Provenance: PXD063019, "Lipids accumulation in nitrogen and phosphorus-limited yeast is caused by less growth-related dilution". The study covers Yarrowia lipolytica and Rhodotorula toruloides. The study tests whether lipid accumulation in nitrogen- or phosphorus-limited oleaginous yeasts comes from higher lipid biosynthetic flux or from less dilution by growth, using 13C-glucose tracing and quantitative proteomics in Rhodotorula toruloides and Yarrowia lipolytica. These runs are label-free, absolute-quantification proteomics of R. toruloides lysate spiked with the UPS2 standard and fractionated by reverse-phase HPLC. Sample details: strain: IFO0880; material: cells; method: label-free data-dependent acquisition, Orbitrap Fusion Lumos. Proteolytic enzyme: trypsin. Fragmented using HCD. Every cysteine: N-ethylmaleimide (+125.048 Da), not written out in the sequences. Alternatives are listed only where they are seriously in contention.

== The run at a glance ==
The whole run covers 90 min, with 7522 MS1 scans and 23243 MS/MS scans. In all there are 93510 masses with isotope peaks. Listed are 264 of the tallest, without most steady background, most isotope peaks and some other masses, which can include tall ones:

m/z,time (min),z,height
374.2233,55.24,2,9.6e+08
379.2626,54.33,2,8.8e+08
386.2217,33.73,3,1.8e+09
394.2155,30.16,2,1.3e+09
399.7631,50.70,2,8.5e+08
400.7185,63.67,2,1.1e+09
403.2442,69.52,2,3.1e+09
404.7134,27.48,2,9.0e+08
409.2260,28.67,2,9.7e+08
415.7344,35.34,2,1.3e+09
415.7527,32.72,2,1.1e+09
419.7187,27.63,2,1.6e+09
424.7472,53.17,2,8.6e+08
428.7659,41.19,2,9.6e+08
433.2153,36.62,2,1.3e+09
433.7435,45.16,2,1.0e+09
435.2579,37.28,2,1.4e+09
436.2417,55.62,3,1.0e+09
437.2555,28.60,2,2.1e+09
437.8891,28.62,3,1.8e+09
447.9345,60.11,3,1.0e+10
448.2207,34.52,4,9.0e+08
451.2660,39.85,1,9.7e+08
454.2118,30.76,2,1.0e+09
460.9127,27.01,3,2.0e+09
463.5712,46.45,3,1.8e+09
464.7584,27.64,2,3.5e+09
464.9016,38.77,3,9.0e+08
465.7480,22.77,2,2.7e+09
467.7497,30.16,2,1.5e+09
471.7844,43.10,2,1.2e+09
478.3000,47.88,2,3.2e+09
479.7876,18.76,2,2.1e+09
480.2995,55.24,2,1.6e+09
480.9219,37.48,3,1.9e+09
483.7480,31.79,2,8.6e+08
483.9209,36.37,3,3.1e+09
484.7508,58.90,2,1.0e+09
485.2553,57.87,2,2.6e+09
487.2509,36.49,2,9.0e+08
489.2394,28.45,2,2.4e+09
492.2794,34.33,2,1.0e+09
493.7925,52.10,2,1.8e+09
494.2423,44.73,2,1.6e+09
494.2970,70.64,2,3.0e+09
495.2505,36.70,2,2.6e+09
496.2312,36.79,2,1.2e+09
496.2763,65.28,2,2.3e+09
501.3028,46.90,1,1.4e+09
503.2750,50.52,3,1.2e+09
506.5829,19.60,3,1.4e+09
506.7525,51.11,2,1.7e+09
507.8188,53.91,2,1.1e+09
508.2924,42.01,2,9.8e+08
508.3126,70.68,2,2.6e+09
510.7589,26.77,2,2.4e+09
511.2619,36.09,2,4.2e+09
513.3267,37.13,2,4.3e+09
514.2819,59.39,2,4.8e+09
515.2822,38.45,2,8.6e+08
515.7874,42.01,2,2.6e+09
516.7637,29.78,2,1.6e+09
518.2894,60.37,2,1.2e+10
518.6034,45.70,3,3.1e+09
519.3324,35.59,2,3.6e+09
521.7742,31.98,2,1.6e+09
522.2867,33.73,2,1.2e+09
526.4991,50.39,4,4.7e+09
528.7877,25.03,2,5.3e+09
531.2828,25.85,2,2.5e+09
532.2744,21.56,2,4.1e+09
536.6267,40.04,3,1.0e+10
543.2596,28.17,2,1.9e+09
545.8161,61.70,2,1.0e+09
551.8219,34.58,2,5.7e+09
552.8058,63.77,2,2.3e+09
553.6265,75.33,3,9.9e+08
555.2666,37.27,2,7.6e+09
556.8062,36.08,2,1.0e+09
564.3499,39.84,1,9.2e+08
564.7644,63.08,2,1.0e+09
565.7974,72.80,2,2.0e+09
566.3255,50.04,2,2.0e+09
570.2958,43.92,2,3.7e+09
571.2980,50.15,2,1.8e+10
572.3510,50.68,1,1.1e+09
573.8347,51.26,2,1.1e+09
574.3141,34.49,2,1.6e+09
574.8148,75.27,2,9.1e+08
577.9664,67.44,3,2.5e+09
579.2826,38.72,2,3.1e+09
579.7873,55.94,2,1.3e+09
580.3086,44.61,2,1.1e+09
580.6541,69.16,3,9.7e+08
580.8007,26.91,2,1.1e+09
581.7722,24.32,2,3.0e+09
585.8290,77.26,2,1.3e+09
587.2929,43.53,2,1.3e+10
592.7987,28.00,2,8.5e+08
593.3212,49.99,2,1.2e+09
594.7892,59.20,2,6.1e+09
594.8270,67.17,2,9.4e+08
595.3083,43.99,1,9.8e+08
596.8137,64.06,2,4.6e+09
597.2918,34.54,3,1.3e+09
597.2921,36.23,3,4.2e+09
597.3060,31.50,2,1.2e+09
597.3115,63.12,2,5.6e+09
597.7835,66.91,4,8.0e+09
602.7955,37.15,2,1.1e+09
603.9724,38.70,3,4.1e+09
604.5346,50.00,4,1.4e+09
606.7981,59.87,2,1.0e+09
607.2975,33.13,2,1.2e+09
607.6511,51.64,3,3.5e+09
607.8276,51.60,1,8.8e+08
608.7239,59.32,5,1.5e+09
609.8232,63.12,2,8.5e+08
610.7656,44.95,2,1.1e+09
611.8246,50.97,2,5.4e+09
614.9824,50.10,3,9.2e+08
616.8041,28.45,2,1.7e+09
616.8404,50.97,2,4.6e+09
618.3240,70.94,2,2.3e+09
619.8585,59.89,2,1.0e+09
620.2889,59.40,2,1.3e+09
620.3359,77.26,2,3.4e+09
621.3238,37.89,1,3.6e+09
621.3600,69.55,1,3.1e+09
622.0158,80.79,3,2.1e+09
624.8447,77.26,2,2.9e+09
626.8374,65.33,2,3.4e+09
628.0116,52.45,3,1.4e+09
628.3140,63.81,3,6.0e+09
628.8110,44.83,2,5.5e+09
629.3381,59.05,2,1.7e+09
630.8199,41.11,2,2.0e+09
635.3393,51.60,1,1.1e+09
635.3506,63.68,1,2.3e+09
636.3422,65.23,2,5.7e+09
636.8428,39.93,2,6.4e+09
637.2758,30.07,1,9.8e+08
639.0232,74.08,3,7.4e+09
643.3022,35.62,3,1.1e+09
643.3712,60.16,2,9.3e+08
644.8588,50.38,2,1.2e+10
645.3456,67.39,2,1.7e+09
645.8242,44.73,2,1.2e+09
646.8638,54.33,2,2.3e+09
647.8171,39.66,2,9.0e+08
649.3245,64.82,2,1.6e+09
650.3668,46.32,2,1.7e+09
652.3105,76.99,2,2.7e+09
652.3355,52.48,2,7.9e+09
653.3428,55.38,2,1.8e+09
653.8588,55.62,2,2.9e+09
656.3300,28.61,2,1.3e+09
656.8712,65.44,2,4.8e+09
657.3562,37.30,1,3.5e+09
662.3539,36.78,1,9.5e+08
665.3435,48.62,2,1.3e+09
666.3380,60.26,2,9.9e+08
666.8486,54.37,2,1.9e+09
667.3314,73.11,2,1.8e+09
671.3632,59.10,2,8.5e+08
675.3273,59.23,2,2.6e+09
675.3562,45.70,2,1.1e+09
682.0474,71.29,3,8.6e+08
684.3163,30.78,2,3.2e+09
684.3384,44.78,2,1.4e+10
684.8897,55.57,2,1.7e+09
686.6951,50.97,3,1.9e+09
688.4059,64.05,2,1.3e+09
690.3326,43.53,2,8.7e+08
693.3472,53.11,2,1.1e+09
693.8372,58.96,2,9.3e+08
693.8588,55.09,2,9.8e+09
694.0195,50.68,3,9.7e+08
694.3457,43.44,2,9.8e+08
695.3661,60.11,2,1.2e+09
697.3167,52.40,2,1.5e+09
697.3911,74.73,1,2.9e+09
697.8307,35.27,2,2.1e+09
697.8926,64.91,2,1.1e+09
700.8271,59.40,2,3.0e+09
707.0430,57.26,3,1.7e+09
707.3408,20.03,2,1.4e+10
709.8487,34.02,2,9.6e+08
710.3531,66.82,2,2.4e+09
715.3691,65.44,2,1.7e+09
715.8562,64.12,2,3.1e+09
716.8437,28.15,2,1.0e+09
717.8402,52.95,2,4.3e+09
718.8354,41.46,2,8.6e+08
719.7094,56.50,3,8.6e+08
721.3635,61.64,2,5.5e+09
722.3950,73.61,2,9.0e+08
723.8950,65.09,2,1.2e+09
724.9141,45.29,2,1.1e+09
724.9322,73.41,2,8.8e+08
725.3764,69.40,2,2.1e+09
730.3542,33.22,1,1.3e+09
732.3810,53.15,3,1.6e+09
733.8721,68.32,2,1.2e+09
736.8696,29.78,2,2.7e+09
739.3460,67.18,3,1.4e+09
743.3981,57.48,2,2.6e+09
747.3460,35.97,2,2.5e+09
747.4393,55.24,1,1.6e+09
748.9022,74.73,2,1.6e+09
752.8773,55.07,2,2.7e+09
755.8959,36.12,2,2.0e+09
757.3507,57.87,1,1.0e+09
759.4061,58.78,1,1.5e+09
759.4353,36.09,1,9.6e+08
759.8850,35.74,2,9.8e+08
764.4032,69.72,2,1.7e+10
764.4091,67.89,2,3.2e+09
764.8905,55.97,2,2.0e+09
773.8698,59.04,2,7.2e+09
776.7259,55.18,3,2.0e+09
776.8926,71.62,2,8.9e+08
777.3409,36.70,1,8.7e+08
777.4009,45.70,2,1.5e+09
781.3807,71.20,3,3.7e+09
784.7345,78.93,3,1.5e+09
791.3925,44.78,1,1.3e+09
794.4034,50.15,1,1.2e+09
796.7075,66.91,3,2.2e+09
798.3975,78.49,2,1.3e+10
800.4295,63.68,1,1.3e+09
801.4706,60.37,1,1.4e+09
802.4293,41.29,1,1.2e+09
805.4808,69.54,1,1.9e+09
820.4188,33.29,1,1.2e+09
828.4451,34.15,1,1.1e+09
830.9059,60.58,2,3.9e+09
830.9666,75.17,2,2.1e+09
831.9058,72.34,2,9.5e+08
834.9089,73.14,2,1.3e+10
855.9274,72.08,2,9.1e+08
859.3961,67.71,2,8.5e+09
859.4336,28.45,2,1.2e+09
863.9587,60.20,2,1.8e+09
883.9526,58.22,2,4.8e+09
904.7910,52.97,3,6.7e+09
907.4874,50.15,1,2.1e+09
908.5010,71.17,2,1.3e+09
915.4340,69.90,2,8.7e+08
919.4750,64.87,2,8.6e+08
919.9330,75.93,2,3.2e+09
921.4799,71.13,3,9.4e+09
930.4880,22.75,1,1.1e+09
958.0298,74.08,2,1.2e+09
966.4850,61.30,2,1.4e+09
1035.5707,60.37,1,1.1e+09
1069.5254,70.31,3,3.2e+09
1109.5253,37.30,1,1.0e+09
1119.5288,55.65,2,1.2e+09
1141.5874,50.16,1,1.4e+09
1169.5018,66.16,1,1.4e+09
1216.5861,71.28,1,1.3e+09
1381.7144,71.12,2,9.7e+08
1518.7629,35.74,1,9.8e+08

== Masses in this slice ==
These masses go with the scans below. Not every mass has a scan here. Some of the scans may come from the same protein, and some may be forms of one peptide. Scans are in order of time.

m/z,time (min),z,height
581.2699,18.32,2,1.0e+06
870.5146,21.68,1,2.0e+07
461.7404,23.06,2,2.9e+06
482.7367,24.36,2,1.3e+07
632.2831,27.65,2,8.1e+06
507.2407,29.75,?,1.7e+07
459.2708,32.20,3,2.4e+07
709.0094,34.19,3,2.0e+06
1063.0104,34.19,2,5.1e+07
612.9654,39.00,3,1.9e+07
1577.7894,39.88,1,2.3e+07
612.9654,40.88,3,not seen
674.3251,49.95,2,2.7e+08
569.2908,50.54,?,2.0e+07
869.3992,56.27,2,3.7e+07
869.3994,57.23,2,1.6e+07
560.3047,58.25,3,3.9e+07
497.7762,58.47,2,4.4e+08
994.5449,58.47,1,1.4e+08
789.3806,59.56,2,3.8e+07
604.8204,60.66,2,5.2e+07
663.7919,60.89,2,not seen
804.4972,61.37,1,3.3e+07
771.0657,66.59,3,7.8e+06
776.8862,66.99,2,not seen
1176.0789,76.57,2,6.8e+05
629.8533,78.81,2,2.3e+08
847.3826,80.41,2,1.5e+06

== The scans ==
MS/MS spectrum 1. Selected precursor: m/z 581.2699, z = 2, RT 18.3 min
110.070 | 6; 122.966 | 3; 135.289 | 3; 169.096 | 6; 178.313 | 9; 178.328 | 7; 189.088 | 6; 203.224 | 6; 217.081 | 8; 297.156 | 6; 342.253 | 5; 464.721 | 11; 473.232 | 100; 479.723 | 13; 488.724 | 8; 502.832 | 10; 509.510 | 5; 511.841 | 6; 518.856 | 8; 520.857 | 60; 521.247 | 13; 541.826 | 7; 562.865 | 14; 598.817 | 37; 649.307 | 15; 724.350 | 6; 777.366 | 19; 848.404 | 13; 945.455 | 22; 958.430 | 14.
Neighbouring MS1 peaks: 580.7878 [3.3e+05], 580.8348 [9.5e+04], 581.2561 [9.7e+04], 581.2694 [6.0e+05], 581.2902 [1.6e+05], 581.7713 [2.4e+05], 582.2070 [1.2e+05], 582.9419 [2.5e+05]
Rank 1: TDPAQQSAMGR (almost certain)
Source protein: BY PROTMAP: gi|472583760|gb|EMS21384.1| G2/M transition checkpoint protein Sum2 [Rhodosporidium toruloides NP11] gi|647402178|emb|CDR48458.1| RHTO0S18e00496g1_1 [Rhodosporidium toruloides] (FGENESH: predicted gene_4.111, A0A0K3C9P0)
Ions assigned: 521.247 = y5, 649.307 = y6, 777.366 = y7, 848.404 = y8, 945.455 = y9, 473.232 = y9++, 217.081 = b2, 464.721 = y9-NH3++, 189.088 = a2, 169.096 = int(PA), 297.156 = int(PAQ)

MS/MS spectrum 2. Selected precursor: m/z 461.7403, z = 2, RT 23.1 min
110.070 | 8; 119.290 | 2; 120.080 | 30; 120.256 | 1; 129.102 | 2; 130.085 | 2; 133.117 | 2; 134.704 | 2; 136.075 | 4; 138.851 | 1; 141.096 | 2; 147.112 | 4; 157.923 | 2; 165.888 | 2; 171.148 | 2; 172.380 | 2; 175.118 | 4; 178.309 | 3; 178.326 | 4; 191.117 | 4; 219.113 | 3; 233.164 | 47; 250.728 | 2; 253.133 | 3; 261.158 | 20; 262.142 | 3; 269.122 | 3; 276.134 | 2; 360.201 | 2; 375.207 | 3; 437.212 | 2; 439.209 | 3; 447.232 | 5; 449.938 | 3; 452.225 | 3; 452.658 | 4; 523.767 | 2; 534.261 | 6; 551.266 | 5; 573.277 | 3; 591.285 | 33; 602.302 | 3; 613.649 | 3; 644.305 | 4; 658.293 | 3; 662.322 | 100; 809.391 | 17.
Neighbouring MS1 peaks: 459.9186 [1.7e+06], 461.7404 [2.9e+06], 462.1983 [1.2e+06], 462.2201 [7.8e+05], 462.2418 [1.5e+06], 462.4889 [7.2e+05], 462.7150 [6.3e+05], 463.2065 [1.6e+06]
Rank 1: LFAGSSQGR (almost certain)
Source protein: BY PROTMAP: gi|472583760|gb|EMS21384.1| G2/M transition checkpoint protein Sum2 [Rhodosporidium toruloides NP11] gi|647402178|emb|CDR48458.1| RHTO0S18e00496g1_1 [Rhodosporidium toruloides] (FGENESH: predicted gene_4.111, A0A0K3C9P0)
Ions assigned: 175.118 = y1, 360.201 = y3, 447.232 = y4, 534.261 = y5, 591.285 = y6, 662.322 = y7, 809.391 = y8, 261.158 = b2, 573.277 = y6-H2O, 644.305 = y7-H2O, 233.164 = a2, 191.117 = int(FA-CO), 219.113 = int(FA), 276.134 = int(FAG), 120.080 = imm(F)

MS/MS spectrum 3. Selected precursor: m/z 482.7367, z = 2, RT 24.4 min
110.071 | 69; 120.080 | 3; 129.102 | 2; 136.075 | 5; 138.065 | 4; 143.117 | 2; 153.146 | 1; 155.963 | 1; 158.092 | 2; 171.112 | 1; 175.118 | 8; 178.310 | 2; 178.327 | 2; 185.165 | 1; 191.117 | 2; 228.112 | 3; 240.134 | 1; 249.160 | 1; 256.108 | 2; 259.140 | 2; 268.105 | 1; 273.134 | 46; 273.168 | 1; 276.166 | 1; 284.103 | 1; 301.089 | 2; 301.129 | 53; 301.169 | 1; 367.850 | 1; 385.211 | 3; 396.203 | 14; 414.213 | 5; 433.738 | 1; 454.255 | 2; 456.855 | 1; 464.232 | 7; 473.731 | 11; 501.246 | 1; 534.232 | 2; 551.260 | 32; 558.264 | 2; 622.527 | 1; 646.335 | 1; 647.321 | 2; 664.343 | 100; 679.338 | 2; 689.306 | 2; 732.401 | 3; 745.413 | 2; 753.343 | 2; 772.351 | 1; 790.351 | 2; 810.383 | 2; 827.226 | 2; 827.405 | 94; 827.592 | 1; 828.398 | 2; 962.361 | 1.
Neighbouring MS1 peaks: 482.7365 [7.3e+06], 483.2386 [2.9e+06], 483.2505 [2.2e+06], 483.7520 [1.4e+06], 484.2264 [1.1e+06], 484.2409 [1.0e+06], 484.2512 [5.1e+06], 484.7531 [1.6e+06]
Rank 1: HYLSGMTR (almost certain)
Source protein: Vacuolar protein sorting-associated protein 35 (FGENESH: predicted gene_13.82, A0A0K3CT53)
Ions assigned: 175.118 = y1, 276.166 = y2, 464.232 = y4, 551.260 = y5, 664.343 = y6, 827.405 = y7, 301.129 = b2, 414.213 = b3, 501.246 = b4, 558.264 = b5, 689.306 = b6, 790.351 = b7, 158.092 = y1-NH3, 259.140 = y2-NH3, 534.232 = y5-NH3, 646.335 = y6-H2O, 647.321 = y6-NH3, 810.383 = y7-NH3, 396.203 = b3-H2O, 273.134 = a2, 473.731 = parent-H2O++, 110.071 = imm(H), 136.075 = imm(Y)

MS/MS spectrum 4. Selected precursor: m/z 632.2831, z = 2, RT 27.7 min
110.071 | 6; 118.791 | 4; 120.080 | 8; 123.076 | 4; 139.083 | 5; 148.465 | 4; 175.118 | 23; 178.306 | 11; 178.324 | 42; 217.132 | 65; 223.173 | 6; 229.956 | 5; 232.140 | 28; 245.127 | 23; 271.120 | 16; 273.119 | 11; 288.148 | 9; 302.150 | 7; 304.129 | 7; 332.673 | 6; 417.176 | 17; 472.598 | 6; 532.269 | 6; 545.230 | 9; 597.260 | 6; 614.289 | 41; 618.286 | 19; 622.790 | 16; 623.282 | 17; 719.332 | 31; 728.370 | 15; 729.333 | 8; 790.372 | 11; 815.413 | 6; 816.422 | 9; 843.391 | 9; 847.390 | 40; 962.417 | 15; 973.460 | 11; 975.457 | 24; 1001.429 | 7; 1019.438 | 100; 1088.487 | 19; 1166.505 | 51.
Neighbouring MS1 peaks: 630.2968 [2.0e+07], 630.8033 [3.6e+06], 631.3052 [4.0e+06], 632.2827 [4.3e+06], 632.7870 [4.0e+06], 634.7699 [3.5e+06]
Rank 1: PFGDGATAEADGR (almost certain)
Source protein: BY PROTMAP: gi|647403466|emb|CDR49580.1| RHTO0S28e00892g1_1 [Rhodosporidium toruloides] (FGENESH: predicted gene_5.225, A0A0K3CAR3)
Ions assigned: 175.118 = y1, 232.140 = y2, 618.286 = y6, 719.332 = y7, 790.372 = y8, 847.390 = y9, 962.417 = y10, 1019.438 = y11, 1166.505 = y12, 245.127 = b2, 302.150 = b3, 417.176 = b4, 545.230 = b6, 1001.429 = y11-H2O, 217.132 = a2, 623.282 = parent-H2O++, 120.080 = imm(F)

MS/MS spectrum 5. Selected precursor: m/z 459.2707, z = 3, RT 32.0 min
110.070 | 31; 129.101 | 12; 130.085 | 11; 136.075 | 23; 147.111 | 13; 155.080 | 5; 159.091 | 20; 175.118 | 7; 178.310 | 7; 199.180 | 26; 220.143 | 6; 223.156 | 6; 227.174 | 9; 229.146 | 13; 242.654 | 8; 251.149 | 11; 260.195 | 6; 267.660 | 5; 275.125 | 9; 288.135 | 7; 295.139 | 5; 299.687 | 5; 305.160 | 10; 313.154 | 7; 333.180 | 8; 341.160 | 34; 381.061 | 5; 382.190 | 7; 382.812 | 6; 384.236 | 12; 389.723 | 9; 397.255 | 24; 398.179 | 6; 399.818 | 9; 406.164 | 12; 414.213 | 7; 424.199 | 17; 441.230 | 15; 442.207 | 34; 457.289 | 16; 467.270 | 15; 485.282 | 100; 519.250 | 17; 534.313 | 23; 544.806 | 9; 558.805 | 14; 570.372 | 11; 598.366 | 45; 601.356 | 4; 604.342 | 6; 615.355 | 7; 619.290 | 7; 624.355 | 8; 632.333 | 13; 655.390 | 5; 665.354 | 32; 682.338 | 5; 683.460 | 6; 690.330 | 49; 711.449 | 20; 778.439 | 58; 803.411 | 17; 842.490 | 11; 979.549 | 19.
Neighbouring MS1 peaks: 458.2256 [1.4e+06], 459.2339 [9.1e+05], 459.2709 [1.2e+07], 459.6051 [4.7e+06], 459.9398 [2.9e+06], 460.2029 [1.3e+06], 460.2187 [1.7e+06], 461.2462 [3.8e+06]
Rank 1: RLNTILMHHIK (almost certain)
Source protein: Vacuolar protein sorting-associated protein 1 (FGENESH: predicted gene_7.143, A0A0K3CH27)
Ions assigned: 147.111 = y1, 260.195 = y2, 397.255 = y3, 534.313 = y4, 267.660 = y4++, 665.354 = y5, 333.180 = y5++, 778.439 = y6, 389.723 = y6++, 384.236 = b3, 485.282 = b4, 598.366 = b5, 299.687 = b5++, 711.449 = b6, 842.490 = b7, 979.549 = b8, 558.805 = b9++, 615.355 = b10++, 129.101 = y1-H2O, 130.085 = y1-NH3, 544.806 = y9-H2O++, 467.270 = b4-H2O, 457.289 = a4, 570.372 = a5, 199.180 = int(IL-CO), 223.156 = int(HI-CO), 227.174 = int(IL), 251.149 = int(HI), 275.125 = int(HH), 382.190 = int(LMH), 406.164 = int(MHH), 519.250 = int(LMHH), 110.070 = imm(H)

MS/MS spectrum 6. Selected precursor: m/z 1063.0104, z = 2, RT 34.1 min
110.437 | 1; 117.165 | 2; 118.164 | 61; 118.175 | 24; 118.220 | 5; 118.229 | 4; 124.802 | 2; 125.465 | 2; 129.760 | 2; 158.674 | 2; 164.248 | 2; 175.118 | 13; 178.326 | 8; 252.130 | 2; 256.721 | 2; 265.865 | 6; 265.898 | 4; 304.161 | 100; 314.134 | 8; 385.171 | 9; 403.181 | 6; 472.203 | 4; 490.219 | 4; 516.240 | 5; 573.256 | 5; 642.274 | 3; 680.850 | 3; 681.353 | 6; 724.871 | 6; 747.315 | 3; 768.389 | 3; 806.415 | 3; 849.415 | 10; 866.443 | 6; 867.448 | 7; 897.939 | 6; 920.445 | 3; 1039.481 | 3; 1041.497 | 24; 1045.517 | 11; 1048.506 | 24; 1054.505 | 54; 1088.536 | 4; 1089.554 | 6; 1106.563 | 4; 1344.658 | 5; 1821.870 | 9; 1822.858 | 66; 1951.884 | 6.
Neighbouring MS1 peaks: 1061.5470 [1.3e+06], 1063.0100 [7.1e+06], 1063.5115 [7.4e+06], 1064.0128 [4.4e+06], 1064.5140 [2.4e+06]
Rank 1: (+42.01)-STTASTSSPASPAAPPRPDER (highly likely)
Source protein: Uncharacterized protein (FGENESH: predicted gene_7.122, A0A0K3CKZ6)
Ions assigned: 175.118 = y1, 304.161 = y2, 516.240 = y4, 866.443 = y7, 680.850 = y13++, 403.181 = b4, 1821.870 = b19, 849.415 = y7-NH3, 1088.536 = y10-NH3, 314.134 = b3-H2O, 385.171 = b4-H2O, 472.203 = b5-H2O, 573.256 = b6-H2O, 747.315 = b8-H2O, 1054.505 = parent-NH3++

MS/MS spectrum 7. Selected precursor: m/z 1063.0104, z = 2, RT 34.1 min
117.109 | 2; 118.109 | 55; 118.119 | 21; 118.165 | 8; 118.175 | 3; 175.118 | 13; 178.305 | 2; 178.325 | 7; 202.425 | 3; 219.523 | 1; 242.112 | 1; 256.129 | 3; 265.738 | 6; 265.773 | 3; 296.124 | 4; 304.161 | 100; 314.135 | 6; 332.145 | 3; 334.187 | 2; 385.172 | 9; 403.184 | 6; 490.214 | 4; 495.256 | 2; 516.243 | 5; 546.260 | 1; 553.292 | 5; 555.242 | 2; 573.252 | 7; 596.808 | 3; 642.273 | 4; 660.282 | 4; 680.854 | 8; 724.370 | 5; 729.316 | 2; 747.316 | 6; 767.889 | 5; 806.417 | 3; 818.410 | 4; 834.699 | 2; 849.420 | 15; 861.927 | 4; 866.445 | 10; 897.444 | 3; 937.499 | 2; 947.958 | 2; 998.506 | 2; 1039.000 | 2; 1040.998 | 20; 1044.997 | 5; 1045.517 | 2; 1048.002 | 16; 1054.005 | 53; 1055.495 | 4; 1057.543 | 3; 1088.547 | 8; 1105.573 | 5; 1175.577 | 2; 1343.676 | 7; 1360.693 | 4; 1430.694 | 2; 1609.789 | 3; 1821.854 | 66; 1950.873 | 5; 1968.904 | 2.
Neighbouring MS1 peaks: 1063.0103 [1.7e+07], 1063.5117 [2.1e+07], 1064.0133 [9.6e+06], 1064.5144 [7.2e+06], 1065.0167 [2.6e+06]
Same precursor as scan 6 and at about the same time. The peaks in common include scan 6's b4, b19, y1, y2, y4, y7 and y13++.
Rank 1: (+42.01)-STTASTSSPASPAAPPRPDER (almost certain)
Source protein: Uncharacterized protein (FGENESH: predicted gene_7.122, A0A0K3CKZ6)
Ions assigned: 175.118 = y1, 304.161 = y2, 516.243 = y4, 866.445 = y7, 937.499 = y8, 1105.573 = y10, 553.292 = y10++, 596.808 = y11++, 1360.693 = y13, 680.854 = y13++, 724.370 = y14++, 767.889 = y15++, 818.410 = y16++, 861.927 = y17++, 897.444 = y18++, 947.958 = y19++, 998.506 = y20++, 332.145 = b3, 403.184 = b4, 490.214 = b5, 1609.789 = b17, 1821.854 = b19, 849.420 = y7-NH3, 1088.547 = y10-NH3, 1175.577 = y11-NH3, 1343.676 = y13-NH3, 1430.694 = y14-NH3, 314.135 = b3-H2O, 385.172 = b4-H2O, 573.252 = b6-H2O, 660.282 = b7-H2O, 747.316 = b8-H2O, 1054.005 = parent-H2O++, 256.129 = int(SPA), 495.256 = int(PASPAA)

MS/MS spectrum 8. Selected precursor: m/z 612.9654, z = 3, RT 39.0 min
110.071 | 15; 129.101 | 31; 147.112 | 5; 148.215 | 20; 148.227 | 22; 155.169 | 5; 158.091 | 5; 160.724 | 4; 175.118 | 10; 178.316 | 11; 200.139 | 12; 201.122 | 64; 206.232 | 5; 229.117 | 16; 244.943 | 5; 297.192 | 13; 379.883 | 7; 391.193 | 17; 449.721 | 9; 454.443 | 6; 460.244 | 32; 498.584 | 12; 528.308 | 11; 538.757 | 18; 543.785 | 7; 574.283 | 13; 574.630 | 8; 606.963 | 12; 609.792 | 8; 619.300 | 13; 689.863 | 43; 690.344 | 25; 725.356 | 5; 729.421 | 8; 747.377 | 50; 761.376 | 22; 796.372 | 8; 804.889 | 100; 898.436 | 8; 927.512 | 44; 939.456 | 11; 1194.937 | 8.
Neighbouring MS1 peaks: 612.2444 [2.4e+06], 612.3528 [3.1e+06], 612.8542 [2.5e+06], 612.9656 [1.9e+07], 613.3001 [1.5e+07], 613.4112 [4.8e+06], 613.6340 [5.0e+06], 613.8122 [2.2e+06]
Rank 1: DIDN(+0.98)NRPIHAALDSER (almost certain)
Source protein: Vacuolar protein sorting-associated protein 1 (FGENESH: predicted gene_7.143, A0A0K3CH27)
Ions assigned: 175.118 = y1, 391.193 = y3, 619.300 = y5, 690.344 = y6, 761.376 = y7, 898.436 = y8, 449.721 = y8++, 689.863 = y12++, 747.377 = y13++, 498.584 = y13+++, 804.889 = y14++, 229.117 = b2, 939.456 = b8, 538.757 = b9++, 574.283 = b10++, 609.792 = b11++, 158.091 = y1-NH3, 796.372 = y14-NH3++, 201.122 = a2, 606.963 = parent-H2O+++, 110.071 = imm(H)

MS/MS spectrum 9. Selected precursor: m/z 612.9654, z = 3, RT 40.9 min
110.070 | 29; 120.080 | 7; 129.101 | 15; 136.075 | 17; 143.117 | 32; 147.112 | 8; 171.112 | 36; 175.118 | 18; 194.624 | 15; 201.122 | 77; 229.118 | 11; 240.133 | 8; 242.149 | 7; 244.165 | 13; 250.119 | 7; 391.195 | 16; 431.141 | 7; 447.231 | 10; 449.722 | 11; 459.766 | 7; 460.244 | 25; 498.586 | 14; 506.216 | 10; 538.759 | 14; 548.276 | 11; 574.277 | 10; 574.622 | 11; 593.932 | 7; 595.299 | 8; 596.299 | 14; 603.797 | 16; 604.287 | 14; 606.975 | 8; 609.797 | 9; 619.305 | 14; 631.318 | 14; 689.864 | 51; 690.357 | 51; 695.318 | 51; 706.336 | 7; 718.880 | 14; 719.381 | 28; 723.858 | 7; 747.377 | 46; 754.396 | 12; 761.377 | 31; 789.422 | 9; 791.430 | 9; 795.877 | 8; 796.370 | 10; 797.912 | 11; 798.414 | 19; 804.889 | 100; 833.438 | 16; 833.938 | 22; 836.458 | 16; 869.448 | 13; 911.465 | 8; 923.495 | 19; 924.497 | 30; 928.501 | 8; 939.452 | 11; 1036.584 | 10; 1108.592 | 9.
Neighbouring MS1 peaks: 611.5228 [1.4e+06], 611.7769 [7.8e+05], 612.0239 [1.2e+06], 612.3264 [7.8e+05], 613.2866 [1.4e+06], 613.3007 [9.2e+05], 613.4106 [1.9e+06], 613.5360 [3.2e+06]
Same precursor as scan 8, but 2 min later. The peaks in common include that scan's y3, y5, y7, y8++, y12++, y13++, y13+++ and y14++.
Rank 1: DIDN(+0.98)NRPIHAALDSER (highly likely); DIDNN(+0.98)RPIHAALDSER (less likely)
Source protein: Vacuolar protein sorting-associated protein 1 (FGENESH: predicted gene_7.143, A0A0K3CH27)
Ions assigned, taking the likeliest candidate: 175.118 = y1, 391.195 = y3, 506.216 = y4, 619.305 = y5, 761.377 = y7, 449.722 = y8++, 689.864 = y12++, 747.377 = y13++, 498.586 = y13+++, 804.889 = y14++, 574.622 = y15+++, 229.118 = b2, 939.452 = b8, 538.759 = b9++, 574.277 = b10++, 609.797 = b11++, 723.858 = b13++, 795.877 = y14-H2O++, 796.370 = y14-NH3++, 201.122 = a2, 110.070 = imm(H)

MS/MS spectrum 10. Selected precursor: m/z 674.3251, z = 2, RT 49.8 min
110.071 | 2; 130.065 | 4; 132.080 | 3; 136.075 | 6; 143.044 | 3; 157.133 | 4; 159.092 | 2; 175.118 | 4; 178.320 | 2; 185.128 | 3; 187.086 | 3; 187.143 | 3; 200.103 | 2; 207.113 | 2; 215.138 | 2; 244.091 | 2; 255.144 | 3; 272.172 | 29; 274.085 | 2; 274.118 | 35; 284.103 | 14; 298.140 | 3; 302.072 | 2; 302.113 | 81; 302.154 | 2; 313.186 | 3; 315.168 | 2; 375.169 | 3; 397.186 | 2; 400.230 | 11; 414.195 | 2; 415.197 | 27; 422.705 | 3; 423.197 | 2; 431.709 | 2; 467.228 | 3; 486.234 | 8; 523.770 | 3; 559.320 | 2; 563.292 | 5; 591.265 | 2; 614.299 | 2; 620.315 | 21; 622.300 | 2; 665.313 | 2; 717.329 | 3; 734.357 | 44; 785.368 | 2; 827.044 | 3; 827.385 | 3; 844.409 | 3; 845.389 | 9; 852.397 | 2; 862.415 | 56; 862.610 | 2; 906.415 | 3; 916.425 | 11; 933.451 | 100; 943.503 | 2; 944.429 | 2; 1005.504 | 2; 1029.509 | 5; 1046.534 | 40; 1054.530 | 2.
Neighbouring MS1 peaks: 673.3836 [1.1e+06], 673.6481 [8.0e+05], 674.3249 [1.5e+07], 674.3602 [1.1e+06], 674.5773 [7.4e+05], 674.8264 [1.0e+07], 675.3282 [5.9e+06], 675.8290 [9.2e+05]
Rank 1: DWLAQNGYQPR (almost certain)
Source protein: BY PROTMAP: gi|472585379|gb|EMS22933.1| heat shock protein/chaperonin [Rhodosporidium toruloides NP11] gi|647399511|emb|CDR44349.1| RHTO0S09e02938g1_1 [Rhodosporidium toruloides] (FGENESH: predicted gene_11.224, A0A0K3CMG5)
Ions assigned: 175.118 = y1, 272.172 = y2, 400.230 = y3, 563.292 = y4, 620.315 = y5, 734.357 = y6, 862.415 = y7, 431.709 = y7++, 933.451 = y8, 467.228 = y8++, 1046.534 = y9, 523.770 = y9++, 302.113 = b2, 415.197 = b3, 486.234 = b4, 255.144 = y2-NH3, 717.329 = y6-NH3, 845.389 = y7-NH3, 423.197 = y7-NH3++, 916.425 = y8-NH3, 1029.509 = y9-NH3, 284.103 = b2-H2O, 397.186 = b3-H2O, 274.118 = a2, 665.313 = parent-H2O++, 157.133 = int(LA-CO), 185.128 = int(LA), 200.103 = int(AQ), 313.186 = int(LAQ), 136.075 = imm(Y), 159.092 = imm(W)

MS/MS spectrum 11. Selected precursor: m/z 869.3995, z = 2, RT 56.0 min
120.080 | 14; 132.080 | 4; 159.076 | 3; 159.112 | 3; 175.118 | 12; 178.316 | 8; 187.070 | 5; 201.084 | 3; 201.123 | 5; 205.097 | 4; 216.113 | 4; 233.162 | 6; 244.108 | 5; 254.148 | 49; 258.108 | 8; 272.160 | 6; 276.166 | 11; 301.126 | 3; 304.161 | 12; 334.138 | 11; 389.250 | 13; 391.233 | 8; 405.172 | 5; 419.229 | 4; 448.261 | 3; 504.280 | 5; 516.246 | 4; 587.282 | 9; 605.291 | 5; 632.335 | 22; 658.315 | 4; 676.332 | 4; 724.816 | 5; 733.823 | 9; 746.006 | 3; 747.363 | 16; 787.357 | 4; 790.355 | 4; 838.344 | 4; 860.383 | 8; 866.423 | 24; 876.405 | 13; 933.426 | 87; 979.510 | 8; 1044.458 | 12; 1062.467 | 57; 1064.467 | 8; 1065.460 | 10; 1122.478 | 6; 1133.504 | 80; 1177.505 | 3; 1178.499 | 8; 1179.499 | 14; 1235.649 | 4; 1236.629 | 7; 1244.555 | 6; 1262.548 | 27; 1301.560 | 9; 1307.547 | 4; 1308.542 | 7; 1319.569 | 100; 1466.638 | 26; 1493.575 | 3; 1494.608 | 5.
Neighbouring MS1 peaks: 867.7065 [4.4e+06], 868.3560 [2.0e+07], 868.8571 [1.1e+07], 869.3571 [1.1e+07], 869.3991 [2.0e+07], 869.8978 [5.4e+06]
Rank 1: ASLFGEAEGEDQDITR (almost certain)
Source protein: Alpha/Beta hydrolase fold (AAT19DRAFT_12513, A0A2T0AGH7)
Ions assigned: 175.118 = y1, 276.166 = y2, 389.250 = y3, 504.280 = y4, 632.335 = y5, 747.363 = y6, 876.405 = y7, 933.426 = y8, 1062.467 = y9, 1133.504 = y10, 1262.548 = y11, 1319.569 = y12, 1466.638 = y13, 733.823 = y13++, 159.076 = b2, 272.160 = b3, 419.229 = b4, 605.291 = b6, 676.332 = b7, 1044.458 = y9-H2O, 1301.560 = y12-H2O, 724.816 = y13-H2O++, 254.148 = b3-H2O, 587.282 = b6-H2O, 658.315 = b7-H2O, 787.357 = b8-H2O, 391.233 = a4, 187.070 = int(GE), 201.123 = int(SL), 205.097 = int(FG), 258.108 = int(GEA), 334.138 = int(FGE), 120.080 = imm(F)

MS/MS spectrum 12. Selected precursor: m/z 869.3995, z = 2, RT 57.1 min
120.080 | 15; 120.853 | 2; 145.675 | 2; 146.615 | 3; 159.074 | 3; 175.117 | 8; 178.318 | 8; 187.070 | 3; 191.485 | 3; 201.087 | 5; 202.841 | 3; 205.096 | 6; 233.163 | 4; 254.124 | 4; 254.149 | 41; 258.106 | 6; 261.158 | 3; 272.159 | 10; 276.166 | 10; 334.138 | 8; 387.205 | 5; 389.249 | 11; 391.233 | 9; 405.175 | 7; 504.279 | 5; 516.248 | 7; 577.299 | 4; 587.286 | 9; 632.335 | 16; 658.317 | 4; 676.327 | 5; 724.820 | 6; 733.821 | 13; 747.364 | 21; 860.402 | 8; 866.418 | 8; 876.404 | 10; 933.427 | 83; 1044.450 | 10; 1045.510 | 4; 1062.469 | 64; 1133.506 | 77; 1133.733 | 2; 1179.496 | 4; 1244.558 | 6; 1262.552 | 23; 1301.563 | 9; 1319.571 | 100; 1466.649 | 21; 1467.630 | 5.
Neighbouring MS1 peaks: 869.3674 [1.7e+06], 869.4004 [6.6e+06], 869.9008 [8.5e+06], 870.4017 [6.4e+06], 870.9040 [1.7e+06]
The same precursor as scan 11. Shared peaks include scan 11's y7, y8, y9, y10, y11, y12, y13 and y13++.
Rank 1: ASLFGEAEGEDQDITR (almost certain)
Source protein: Alpha/Beta hydrolase fold (AAT19DRAFT_12513, A0A2T0AGH7)
Ions assigned: 175.117 = y1, 276.166 = y2, 389.249 = y3, 504.279 = y4, 632.335 = y5, 747.364 = y6, 876.404 = y7, 933.427 = y8, 1062.469 = y9, 1133.506 = y10, 1262.552 = y11, 1319.571 = y12, 1466.649 = y13, 733.821 = y13++, 159.074 = b2, 272.159 = b3, 676.327 = b7, 1044.450 = y9-H2O, 1301.563 = y12-H2O, 724.820 = y13-H2O++, 254.149 = b3-H2O, 587.286 = b6-H2O, 658.317 = b7-H2O, 860.402 = parent-H2O++, 187.070 = int(GE), 201.087 = int(EA), 205.096 = int(FG), 233.163 = int(LF-CO), 258.106 = int(GEA), 261.158 = int(LF), 334.138 = int(FGE), 405.175 = int(FGEA), 120.080 = imm(F)

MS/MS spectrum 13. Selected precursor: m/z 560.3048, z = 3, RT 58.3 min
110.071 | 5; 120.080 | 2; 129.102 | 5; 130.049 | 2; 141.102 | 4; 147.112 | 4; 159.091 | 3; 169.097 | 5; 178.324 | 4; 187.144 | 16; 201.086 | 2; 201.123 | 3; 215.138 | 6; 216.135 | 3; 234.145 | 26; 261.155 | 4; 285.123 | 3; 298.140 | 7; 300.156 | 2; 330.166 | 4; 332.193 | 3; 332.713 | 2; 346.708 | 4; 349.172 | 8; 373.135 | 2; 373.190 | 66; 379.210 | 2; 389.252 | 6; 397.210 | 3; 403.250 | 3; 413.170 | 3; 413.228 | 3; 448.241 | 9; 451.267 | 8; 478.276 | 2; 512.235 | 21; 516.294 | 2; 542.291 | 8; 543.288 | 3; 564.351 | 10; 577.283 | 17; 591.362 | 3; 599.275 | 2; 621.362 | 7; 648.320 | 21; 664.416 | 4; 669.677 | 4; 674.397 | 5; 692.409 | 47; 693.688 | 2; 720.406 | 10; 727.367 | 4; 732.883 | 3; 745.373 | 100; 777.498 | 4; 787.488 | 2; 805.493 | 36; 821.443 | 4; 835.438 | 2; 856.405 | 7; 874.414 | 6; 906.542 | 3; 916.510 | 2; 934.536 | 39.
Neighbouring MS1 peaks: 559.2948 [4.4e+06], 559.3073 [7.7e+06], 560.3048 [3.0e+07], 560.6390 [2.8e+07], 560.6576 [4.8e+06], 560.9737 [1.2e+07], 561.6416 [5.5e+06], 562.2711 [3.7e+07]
Rank 1: TLVHLGALEPAEVDSK (almost certain)
Source protein: RNA helicase (FGENESH: predicted gene_5.173, A0A0K3CDU6)
Ions assigned: 147.112 = y1, 234.145 = y2, 349.172 = y3, 448.241 = y4, 577.283 = y5, 648.320 = y6, 745.373 = y7, 373.190 = y7++, 874.414 = y8, 732.883 = y14++, 215.138 = b2, 451.267 = b4, 564.351 = b5, 692.409 = b7, 346.708 = b7++, 805.493 = b8, 403.250 = b8++, 934.536 = b9, 516.294 = b10++, 129.102 = y1-H2O, 216.135 = y2-H2O, 727.367 = y7-H2O, 856.405 = y8-H2O, 674.397 = b7-H2O, 787.488 = b8-H2O, 187.144 = a2, 664.416 = a7, 777.498 = a8, 906.542 = a9, 141.102 = int(PA-CO), 169.097 = int(PA), 201.086 = int(AE), 298.140 = int(EPA), 300.156 = int(AEV), 379.210 = int(HLGA), 397.210 = int(PAEV), 512.235 = int(PAEVD), 110.071 = imm(H)

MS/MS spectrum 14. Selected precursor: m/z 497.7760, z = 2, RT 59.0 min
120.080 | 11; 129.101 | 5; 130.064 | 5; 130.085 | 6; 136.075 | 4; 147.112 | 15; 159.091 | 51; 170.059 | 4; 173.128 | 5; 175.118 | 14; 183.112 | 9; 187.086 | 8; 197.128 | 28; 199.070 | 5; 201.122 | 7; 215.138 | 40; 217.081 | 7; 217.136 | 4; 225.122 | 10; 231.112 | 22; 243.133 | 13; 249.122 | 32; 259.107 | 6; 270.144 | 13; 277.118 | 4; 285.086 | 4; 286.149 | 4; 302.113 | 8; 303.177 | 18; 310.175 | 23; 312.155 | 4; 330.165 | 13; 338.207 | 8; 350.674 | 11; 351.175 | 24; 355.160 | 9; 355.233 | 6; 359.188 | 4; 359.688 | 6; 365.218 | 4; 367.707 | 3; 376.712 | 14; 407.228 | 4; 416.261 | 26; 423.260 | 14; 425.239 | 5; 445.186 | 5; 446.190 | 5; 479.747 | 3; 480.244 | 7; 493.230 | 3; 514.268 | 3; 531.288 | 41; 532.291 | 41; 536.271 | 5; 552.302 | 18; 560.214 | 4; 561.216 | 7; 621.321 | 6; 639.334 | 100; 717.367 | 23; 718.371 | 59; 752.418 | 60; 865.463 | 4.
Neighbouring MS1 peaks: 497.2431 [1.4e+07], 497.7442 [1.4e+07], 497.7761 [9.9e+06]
Rank 1: ELLSELYK (almost certain)
Source protein: Vacuolar protein sorting-associated protein 1 (FGENESH: predicted gene_7.143, A0A0K3CH27)
Ions assigned: 147.112 = y1, 310.175 = y2, 423.260 = y3, 552.302 = y4, 639.334 = y5, 752.418 = y6, 376.712 = y6++, 243.133 = b2, 129.101 = y1-H2O, 130.085 = y1-NH3, 621.321 = y5-H2O, 367.707 = y6-H2O++, 225.122 = b2-H2O, 338.207 = b3-H2O, 425.239 = b4-H2O, 215.138 = a2, 312.155 = int(LSE-H2O), 330.165 = int(LSE), 493.230 = int(SELY), 136.075 = imm(Y)

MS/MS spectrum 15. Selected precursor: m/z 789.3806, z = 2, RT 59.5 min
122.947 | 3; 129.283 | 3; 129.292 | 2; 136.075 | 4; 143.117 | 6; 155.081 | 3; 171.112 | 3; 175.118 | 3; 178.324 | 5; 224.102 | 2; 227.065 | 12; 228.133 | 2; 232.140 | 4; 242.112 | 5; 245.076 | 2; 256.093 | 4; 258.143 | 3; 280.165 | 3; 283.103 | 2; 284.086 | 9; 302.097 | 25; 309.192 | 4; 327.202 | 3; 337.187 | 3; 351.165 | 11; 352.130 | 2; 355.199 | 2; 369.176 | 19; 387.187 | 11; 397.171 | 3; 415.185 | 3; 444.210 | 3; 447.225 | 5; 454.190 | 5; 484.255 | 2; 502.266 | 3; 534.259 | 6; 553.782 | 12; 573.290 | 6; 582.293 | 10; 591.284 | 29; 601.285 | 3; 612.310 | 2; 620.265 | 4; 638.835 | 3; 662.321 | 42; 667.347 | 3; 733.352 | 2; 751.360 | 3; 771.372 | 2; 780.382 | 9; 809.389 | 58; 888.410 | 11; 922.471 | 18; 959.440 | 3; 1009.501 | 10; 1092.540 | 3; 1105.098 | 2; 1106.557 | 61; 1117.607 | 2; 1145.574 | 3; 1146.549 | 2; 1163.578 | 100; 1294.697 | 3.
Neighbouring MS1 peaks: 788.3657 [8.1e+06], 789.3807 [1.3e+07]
Compared with scan 2, the neutral mass is about 655.28 Da heavier. Shared peaks include that scan's y1, y4, y5, y6, y7 and y8.
Rank 1: EDGIGPSLFAGSSQGR (almost certain)
Source protein: BY PROTMAP: gi|472583760|gb|EMS21384.1| G2/M transition checkpoint protein Sum2 [Rhodosporidium toruloides NP11] gi|647402178|emb|CDR48458.1| RHTO0S18e00496g1_1 [Rhodosporidium toruloides] (FGENESH: predicted gene_4.111, A0A0K3C9P0)
Ions assigned: 175.118 = y1, 232.140 = y2, 447.225 = y4, 534.259 = y5, 591.284 = y6, 662.321 = y7, 809.389 = y8, 922.471 = y9, 1009.501 = y10, 1106.557 = y11, 553.782 = y11++, 1163.578 = y12, 582.293 = y12++, 638.835 = y13++, 667.347 = y14++, 245.076 = b2, 302.097 = b3, 415.185 = b4, 1145.574 = y12-H2O, 1146.549 = y12-NH3, 573.290 = y12-H2O++, 227.065 = b2-H2O, 284.086 = b3-H2O, 397.171 = b4-H2O, 454.190 = b5-H2O, 751.360 = b8-H2O, 387.187 = a4, 780.382 = parent-H2O++, 143.117 = int(GI-CO), 155.081 = int(GP), 171.112 = int(GI), 224.102 = int(GPS-H2O), 228.133 = int(GIG), 242.112 = int(GPS), 355.199 = int(IGPS)

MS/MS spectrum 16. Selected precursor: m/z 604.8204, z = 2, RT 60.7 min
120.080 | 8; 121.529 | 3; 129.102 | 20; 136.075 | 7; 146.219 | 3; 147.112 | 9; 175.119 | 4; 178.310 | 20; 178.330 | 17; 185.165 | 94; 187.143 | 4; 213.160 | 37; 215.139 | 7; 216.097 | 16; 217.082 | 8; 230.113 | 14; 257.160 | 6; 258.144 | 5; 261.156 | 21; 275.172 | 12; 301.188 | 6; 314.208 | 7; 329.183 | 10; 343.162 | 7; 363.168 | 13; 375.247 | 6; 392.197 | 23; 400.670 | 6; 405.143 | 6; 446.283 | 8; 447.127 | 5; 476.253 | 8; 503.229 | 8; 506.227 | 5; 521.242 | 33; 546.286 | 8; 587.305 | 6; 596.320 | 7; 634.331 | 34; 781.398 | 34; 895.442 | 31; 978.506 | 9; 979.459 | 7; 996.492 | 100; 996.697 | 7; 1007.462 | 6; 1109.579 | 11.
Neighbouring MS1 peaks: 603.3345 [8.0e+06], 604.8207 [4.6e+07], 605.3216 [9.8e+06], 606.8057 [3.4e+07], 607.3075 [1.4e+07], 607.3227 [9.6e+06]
Rank 1: VLTNFIEMNK (highly likely); VITNFIEMNK (less likely)
Source protein: Vacuolar protein sorting-associated protein 35 (FGENESH: predicted gene_13.82, A0A0K3CT53)
Ions assigned, taking the likeliest candidate: 147.112 = y1, 261.156 = y2, 392.197 = y3, 521.242 = y4, 634.331 = y5, 781.398 = y6, 895.442 = y7, 996.492 = y8, 1109.579 = y9, 213.160 = b2, 314.208 = b3, 129.102 = y1-H2O, 503.229 = y4-H2O, 979.459 = y8-NH3, 546.286 = y9-H2O++, 185.165 = a2, 596.320 = parent-NH3++, 215.139 = int(LT), 216.097 = int(TN), 329.183 = int(LTN), 363.168 = int(TNF), 476.253 = int(LTNF), 120.080 = imm(F)

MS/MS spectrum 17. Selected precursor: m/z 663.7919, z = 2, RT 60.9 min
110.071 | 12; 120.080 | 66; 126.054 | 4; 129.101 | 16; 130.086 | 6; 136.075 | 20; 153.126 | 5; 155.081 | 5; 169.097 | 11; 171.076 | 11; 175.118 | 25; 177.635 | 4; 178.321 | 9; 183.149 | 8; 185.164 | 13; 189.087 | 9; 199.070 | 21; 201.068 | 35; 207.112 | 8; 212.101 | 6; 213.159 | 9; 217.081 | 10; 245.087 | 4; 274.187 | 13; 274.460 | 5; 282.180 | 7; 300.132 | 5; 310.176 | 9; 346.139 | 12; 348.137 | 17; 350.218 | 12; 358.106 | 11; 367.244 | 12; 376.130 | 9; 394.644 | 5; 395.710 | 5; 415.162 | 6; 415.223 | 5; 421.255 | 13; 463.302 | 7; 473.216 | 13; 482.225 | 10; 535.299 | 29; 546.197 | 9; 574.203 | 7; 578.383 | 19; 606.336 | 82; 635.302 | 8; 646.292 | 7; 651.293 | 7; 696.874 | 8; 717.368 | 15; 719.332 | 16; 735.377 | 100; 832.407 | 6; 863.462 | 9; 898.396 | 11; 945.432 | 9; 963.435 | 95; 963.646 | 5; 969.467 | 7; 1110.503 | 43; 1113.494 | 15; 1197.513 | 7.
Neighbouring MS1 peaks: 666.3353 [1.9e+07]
Rank 1: ESFCEANFVR (almost certain)
Source protein: RNA helicase (FGENESH: predicted gene_5.173, A0A0K3CDU6)
Ions assigned: 175.118 = y1, 274.187 = y2, 421.255 = y3, 535.299 = y4, 606.336 = y5, 735.377 = y6, 963.435 = y7, 482.225 = y7++, 1110.503 = y8, 217.081 = b2, 717.368 = y6-H2O, 945.432 = y7-H2O, 473.216 = y7-H2O++, 199.070 = b2-H2O, 346.139 = b3-H2O, 189.087 = a2, 348.137 = int(FC-CO), 358.106 = int(CE), 376.130 = int(FC), 120.080 = imm(F)

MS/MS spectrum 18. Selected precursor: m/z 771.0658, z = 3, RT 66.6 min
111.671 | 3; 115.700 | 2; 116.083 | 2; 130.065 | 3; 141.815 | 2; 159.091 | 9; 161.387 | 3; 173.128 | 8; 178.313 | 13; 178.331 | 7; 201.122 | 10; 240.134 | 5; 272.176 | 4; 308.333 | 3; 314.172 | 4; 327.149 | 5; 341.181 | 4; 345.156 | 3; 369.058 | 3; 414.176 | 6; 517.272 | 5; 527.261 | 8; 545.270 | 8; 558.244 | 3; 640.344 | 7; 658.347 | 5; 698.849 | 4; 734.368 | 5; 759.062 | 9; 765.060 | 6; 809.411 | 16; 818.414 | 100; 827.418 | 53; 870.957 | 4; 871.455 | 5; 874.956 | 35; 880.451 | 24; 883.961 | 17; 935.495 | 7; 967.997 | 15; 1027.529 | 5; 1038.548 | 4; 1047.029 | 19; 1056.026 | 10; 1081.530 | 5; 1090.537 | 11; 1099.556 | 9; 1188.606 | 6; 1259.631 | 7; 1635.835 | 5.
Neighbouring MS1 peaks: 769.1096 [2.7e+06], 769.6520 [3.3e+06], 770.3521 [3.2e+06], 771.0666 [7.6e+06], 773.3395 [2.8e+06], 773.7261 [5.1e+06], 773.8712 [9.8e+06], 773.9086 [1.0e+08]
Rank 1: none found

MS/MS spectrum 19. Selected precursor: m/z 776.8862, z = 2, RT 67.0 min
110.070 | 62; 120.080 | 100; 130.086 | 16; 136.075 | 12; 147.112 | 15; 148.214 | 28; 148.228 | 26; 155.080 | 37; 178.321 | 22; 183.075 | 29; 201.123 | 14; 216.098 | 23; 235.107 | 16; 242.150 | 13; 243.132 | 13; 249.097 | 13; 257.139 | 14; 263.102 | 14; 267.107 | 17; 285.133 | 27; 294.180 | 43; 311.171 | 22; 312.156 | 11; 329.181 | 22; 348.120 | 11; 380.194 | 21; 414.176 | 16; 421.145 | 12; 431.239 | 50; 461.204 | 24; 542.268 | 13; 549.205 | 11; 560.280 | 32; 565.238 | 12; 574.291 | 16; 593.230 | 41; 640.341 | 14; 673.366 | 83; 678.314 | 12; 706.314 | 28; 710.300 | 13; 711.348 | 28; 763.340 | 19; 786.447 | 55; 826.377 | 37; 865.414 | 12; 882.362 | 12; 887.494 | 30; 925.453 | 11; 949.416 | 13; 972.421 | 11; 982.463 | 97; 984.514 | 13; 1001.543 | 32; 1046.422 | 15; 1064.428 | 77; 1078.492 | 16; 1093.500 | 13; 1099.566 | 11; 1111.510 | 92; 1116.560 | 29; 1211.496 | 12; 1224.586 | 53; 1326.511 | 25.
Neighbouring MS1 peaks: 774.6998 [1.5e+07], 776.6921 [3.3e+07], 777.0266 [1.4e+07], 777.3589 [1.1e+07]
Rank 1: LSQLEGVDLEMYR (almost certain)
Source protein: Vacuolar protein sorting-associated protein 35 (FGENESH: predicted gene_13.82, A0A0K3CT53)
Ions assigned: 711.348 = y5, 826.377 = y6, 925.453 = y7, 982.463 = y8, 1111.510 = y9, 1224.586 = y10, 201.123 = b2, 329.181 = b3, 1093.500 = y9-H2O, 311.171 = b3-H2O, 312.156 = b3-NH3, 136.075 = imm(Y)

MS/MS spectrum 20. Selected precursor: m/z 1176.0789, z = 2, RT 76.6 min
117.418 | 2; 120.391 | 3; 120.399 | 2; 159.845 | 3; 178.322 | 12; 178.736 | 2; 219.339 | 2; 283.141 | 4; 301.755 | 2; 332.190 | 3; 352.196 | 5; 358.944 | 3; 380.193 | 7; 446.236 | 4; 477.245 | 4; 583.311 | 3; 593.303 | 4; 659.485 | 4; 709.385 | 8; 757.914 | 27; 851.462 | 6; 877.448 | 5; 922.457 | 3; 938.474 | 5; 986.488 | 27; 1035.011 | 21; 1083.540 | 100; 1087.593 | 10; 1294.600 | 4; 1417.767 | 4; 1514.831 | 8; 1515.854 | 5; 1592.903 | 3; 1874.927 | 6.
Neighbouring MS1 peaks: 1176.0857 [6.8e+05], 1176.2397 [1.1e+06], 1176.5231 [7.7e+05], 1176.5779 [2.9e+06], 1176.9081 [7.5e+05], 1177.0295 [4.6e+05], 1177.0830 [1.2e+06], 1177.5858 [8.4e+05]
Rank 1: GGAPPPPGSGGGGGGGFPIGNIFGGGQK (highly likely)
Source protein: BY PROTMAP: gi|472585379|gb|EMS22933.1| heat shock protein/chaperonin [Rhodosporidium toruloides NP11] gi|647399511|emb|CDR44349.1| RHTO0S09e02938g1_1 [Rhodosporidium toruloides] (FGENESH: predicted gene_11.224, A0A0K3CMG5)
Ions assigned: 332.190 = y3, 446.236 = y5, 593.303 = y6, 877.448 = y9, 1087.593 = y11, 1874.927 = y22, 986.488 = y23++, 1035.011 = y24++, 1083.540 = y25++, 283.141 = b4, 380.193 = b5, 477.245 = b6, 352.196 = a5
Likely co-fragmented peptide: TRFDALAFDAGESSGDEELPPPATLSPPGPATPSK, charge 3, m/z 1175.90; its peaks: 851.462 = y9, 1294.600 = b12, 1417.767 = y15, 1514.831 = y16

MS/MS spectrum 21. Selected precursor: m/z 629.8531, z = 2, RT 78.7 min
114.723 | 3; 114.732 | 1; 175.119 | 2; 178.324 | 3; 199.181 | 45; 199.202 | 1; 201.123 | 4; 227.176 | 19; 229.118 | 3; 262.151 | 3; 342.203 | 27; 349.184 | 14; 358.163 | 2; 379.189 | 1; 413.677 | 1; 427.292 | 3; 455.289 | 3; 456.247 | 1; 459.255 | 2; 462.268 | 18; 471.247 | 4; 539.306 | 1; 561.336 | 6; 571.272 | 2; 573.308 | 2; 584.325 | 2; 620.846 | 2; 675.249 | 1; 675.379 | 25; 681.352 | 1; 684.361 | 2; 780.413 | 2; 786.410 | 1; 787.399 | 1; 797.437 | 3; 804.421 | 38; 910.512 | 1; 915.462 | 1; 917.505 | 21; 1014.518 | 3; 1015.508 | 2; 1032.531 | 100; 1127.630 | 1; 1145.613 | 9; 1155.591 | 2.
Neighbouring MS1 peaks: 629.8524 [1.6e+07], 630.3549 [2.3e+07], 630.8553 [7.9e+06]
Rank 1: LLDLENVLSSR (almost certain)
Source protein: BY PROTMAP: gi|472585379|gb|EMS22933.1| heat shock protein/chaperonin [Rhodosporidium toruloides NP11] gi|647399511|emb|CDR44349.1| RHTO0S09e02938g1_1 [Rhodosporidium toruloides] (FGENESH: predicted gene_11.224, A0A0K3CMG5)
Ions assigned: 175.119 = y1, 262.151 = y2, 349.184 = y3, 462.268 = y4, 561.336 = y5, 675.379 = y6, 804.421 = y7, 917.505 = y8, 459.255 = y8++, 1032.531 = y9, 1145.613 = y10, 573.308 = y10++, 227.176 = b2, 342.203 = b3, 455.289 = b4, 584.325 = b5, 797.437 = b7, 786.410 = y7-H2O, 787.399 = y7-NH3, 1014.518 = y9-H2O, 1015.508 = y9-NH3, 681.352 = b6-NH3, 780.413 = b7-NH3, 199.181 = a2, 427.292 = a4, 620.846 = parent-H2O++, 201.123 = int(LS), 229.118 = int(LD), 358.163 = int(DLE), 456.247 = int(LENV), 471.247 = int(LDLE)

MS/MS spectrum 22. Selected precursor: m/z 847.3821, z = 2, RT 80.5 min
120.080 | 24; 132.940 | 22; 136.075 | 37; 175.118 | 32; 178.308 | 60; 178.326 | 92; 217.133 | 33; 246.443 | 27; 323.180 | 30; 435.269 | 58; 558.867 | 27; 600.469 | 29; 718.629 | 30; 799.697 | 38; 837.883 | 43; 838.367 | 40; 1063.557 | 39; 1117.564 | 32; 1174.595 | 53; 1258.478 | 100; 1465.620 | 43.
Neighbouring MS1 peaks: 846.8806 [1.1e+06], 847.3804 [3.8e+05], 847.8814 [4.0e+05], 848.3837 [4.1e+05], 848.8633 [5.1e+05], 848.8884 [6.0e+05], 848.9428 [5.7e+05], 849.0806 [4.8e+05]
Rank 1: no peptide assigned

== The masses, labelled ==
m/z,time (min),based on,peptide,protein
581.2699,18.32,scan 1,TDPAQQSAMGR,BY PROTMAP: gi|472583760|gb|EMS21384.1| G2/M transition checkpoint protein Sum2 [Rhodosporidium toruloides NP11] gi|647402178|emb|CDR48458.1| RHTO0S18e00496g1_1 [Rhodosporidium toruloides] (A0A0K3C9P0)
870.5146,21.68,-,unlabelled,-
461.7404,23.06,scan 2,LFAGSSQGR,BY PROTMAP: gi|472583760|gb|EMS21384.1| G2/M transition checkpoint protein Sum2 [Rhodosporidium toruloides NP11] gi|647402178|emb|CDR48458.1| RHTO0S18e00496g1_1 [Rhodosporidium toruloides] (A0A0K3C9P0)
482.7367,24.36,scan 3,HYLSGMTR,Vacuolar protein sorting-associated protein 35 (A0A0K3CT53)
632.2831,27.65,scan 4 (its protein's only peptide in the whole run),PFGDGATAEADGR,BY PROTMAP: gi|647403466|emb|CDR49580.1| RHTO0S28e00892g1_1 [Rhodosporidium toruloides] (A0A0K3CAR3) (rests on one peptide)
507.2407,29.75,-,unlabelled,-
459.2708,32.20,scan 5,RLNTILMHHIK,Vacuolar protein sorting-associated protein 1 (A0A0K3CH27)
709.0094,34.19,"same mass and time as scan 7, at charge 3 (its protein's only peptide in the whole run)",(+42.01)-STTASTSSPASPAAPPRPDER,Uncharacterized protein (A0A0K3CKZ6) (rests on one peptide)
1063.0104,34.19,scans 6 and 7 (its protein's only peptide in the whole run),(+42.01)-STTASTSSPASPAAPPRPDER,Uncharacterized protein (A0A0K3CKZ6) (rests on one peptide)
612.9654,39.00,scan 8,DIDN(+0.98)NRPIHAALDSER,Vacuolar protein sorting-associated protein 1 (A0A0K3CH27)
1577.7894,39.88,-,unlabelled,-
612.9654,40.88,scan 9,DIDN(+0.98)NRPIHAALDSER (site uncertain),Vacuolar protein sorting-associated protein 1 (A0A0K3CH27)
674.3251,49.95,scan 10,DWLAQNGYQPR,BY PROTMAP: gi|472585379|gb|EMS22933.1| heat shock protein/chaperonin [Rhodosporidium toruloides NP11] gi|647399511|emb|CDR44349.1| RHTO0S09e02938g1_1 [Rhodosporidium toruloides] (A0A0K3CMG5)
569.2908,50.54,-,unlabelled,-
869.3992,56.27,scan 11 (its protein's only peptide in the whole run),ASLFGEAEGEDQDITR,Alpha/Beta hydrolase fold (A0A2T0AGH7) (rests on one peptide)
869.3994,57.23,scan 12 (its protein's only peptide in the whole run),ASLFGEAEGEDQDITR,Alpha/Beta hydrolase fold (A0A2T0AGH7) (rests on one peptide)
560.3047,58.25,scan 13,TLVHLGALEPAEVDSK,RNA helicase (A0A0K3CDU6)
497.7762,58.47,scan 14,ELLSELYK,Vacuolar protein sorting-associated protein 1 (A0A0K3CH27)
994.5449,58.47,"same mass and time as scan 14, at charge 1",ELLSELYK,Vacuolar protein sorting-associated protein 1 (A0A0K3CH27)
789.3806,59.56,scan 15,EDGIGPSLFAGSSQGR,BY PROTMAP: gi|472583760|gb|EMS21384.1| G2/M transition checkpoint protein Sum2 [Rhodosporidium toruloides NP11] gi|647402178|emb|CDR48458.1| RHTO0S18e00496g1_1 [Rhodosporidium toruloides] (A0A0K3C9P0)
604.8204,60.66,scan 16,VLTNFIEMNK,Vacuolar protein sorting-associated protein 35 (A0A0K3CT53)
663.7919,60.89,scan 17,ESFCEANFVR,RNA helicase (A0A0K3CDU6)
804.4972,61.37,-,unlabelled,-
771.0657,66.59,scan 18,unlabelled,-
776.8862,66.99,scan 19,LSQLEGVDLEMYR,Vacuolar protein sorting-associated protein 35 (A0A0K3CT53)
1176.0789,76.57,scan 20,GGAPPPPGSGGGGGGGFPIGNIFGGGQK,BY PROTMAP: gi|472585379|gb|EMS22933.1| heat shock protein/chaperonin [Rhodosporidium toruloides NP11] gi|647399511|emb|CDR44349.1| RHTO0S09e02938g1_1 [Rhodosporidium toruloides] (A0A0K3CMG5)
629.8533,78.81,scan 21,LLDLENVLSSR,BY PROTMAP: gi|472585379|gb|EMS22933.1| heat shock protein/chaperonin [Rhodosporidium toruloides NP11] gi|647399511|emb|CDR44349.1| RHTO0S09e02938g1_1 [Rhodosporidium toruloides] (A0A0K3CMG5)
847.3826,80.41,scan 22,unlabelled,-

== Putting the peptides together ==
- Scans 1, 2 and 15: 3 peptides of BY PROTMAP: gi|472583760|gb|EMS21384.1| G2/M transition checkpoint protein Sum2 [Rhodosporidium toruloides NP11] gi|647402178|emb|CDR48458.1| RHTO0S18e00496g1_1 [Rhodosporidium toruloides] (FGENESH: predicted gene_4.111, A0A0K3C9P0). These scans cover residues 323-338 and 440-450 of its 539 residues.
- Scans 3, 16 and 19: 3 peptides of Vacuolar protein sorting-associated protein 35 (FGENESH: predicted gene_13.82, A0A0K3CT53). These scans cover residues 151-158, 180-189 and 224-236 of its 1001 residues.
- Scans 5, 8, 9 and 14: 3 peptides of Vacuolar protein sorting-associated protein 1 (FGENESH: predicted gene_7.143, A0A0K3CH27). These scans cover residues 263-278, 302-312 and 656-663 of its 702 residues.
- Scans 10, 20 and 21: 3 peptides of BY PROTMAP: gi|472585379|gb|EMS22933.1| heat shock protein/chaperonin [Rhodosporidium toruloides NP11] gi|647399511|emb|CDR44349.1| RHTO0S09e02938g1_1 [Rhodosporidium toruloides] (FGENESH: predicted gene_11.224, A0A0K3CMG5). These scans cover residues 58-85, 485-495 and 737-747 of its 826 residues.
- Scans 13 and 17: 2 peptides of RNA helicase (FGENESH: predicted gene_5.173, A0A0K3CDU6). These scans cover residues 984-999 and 1132-1141 of its 1341 residues.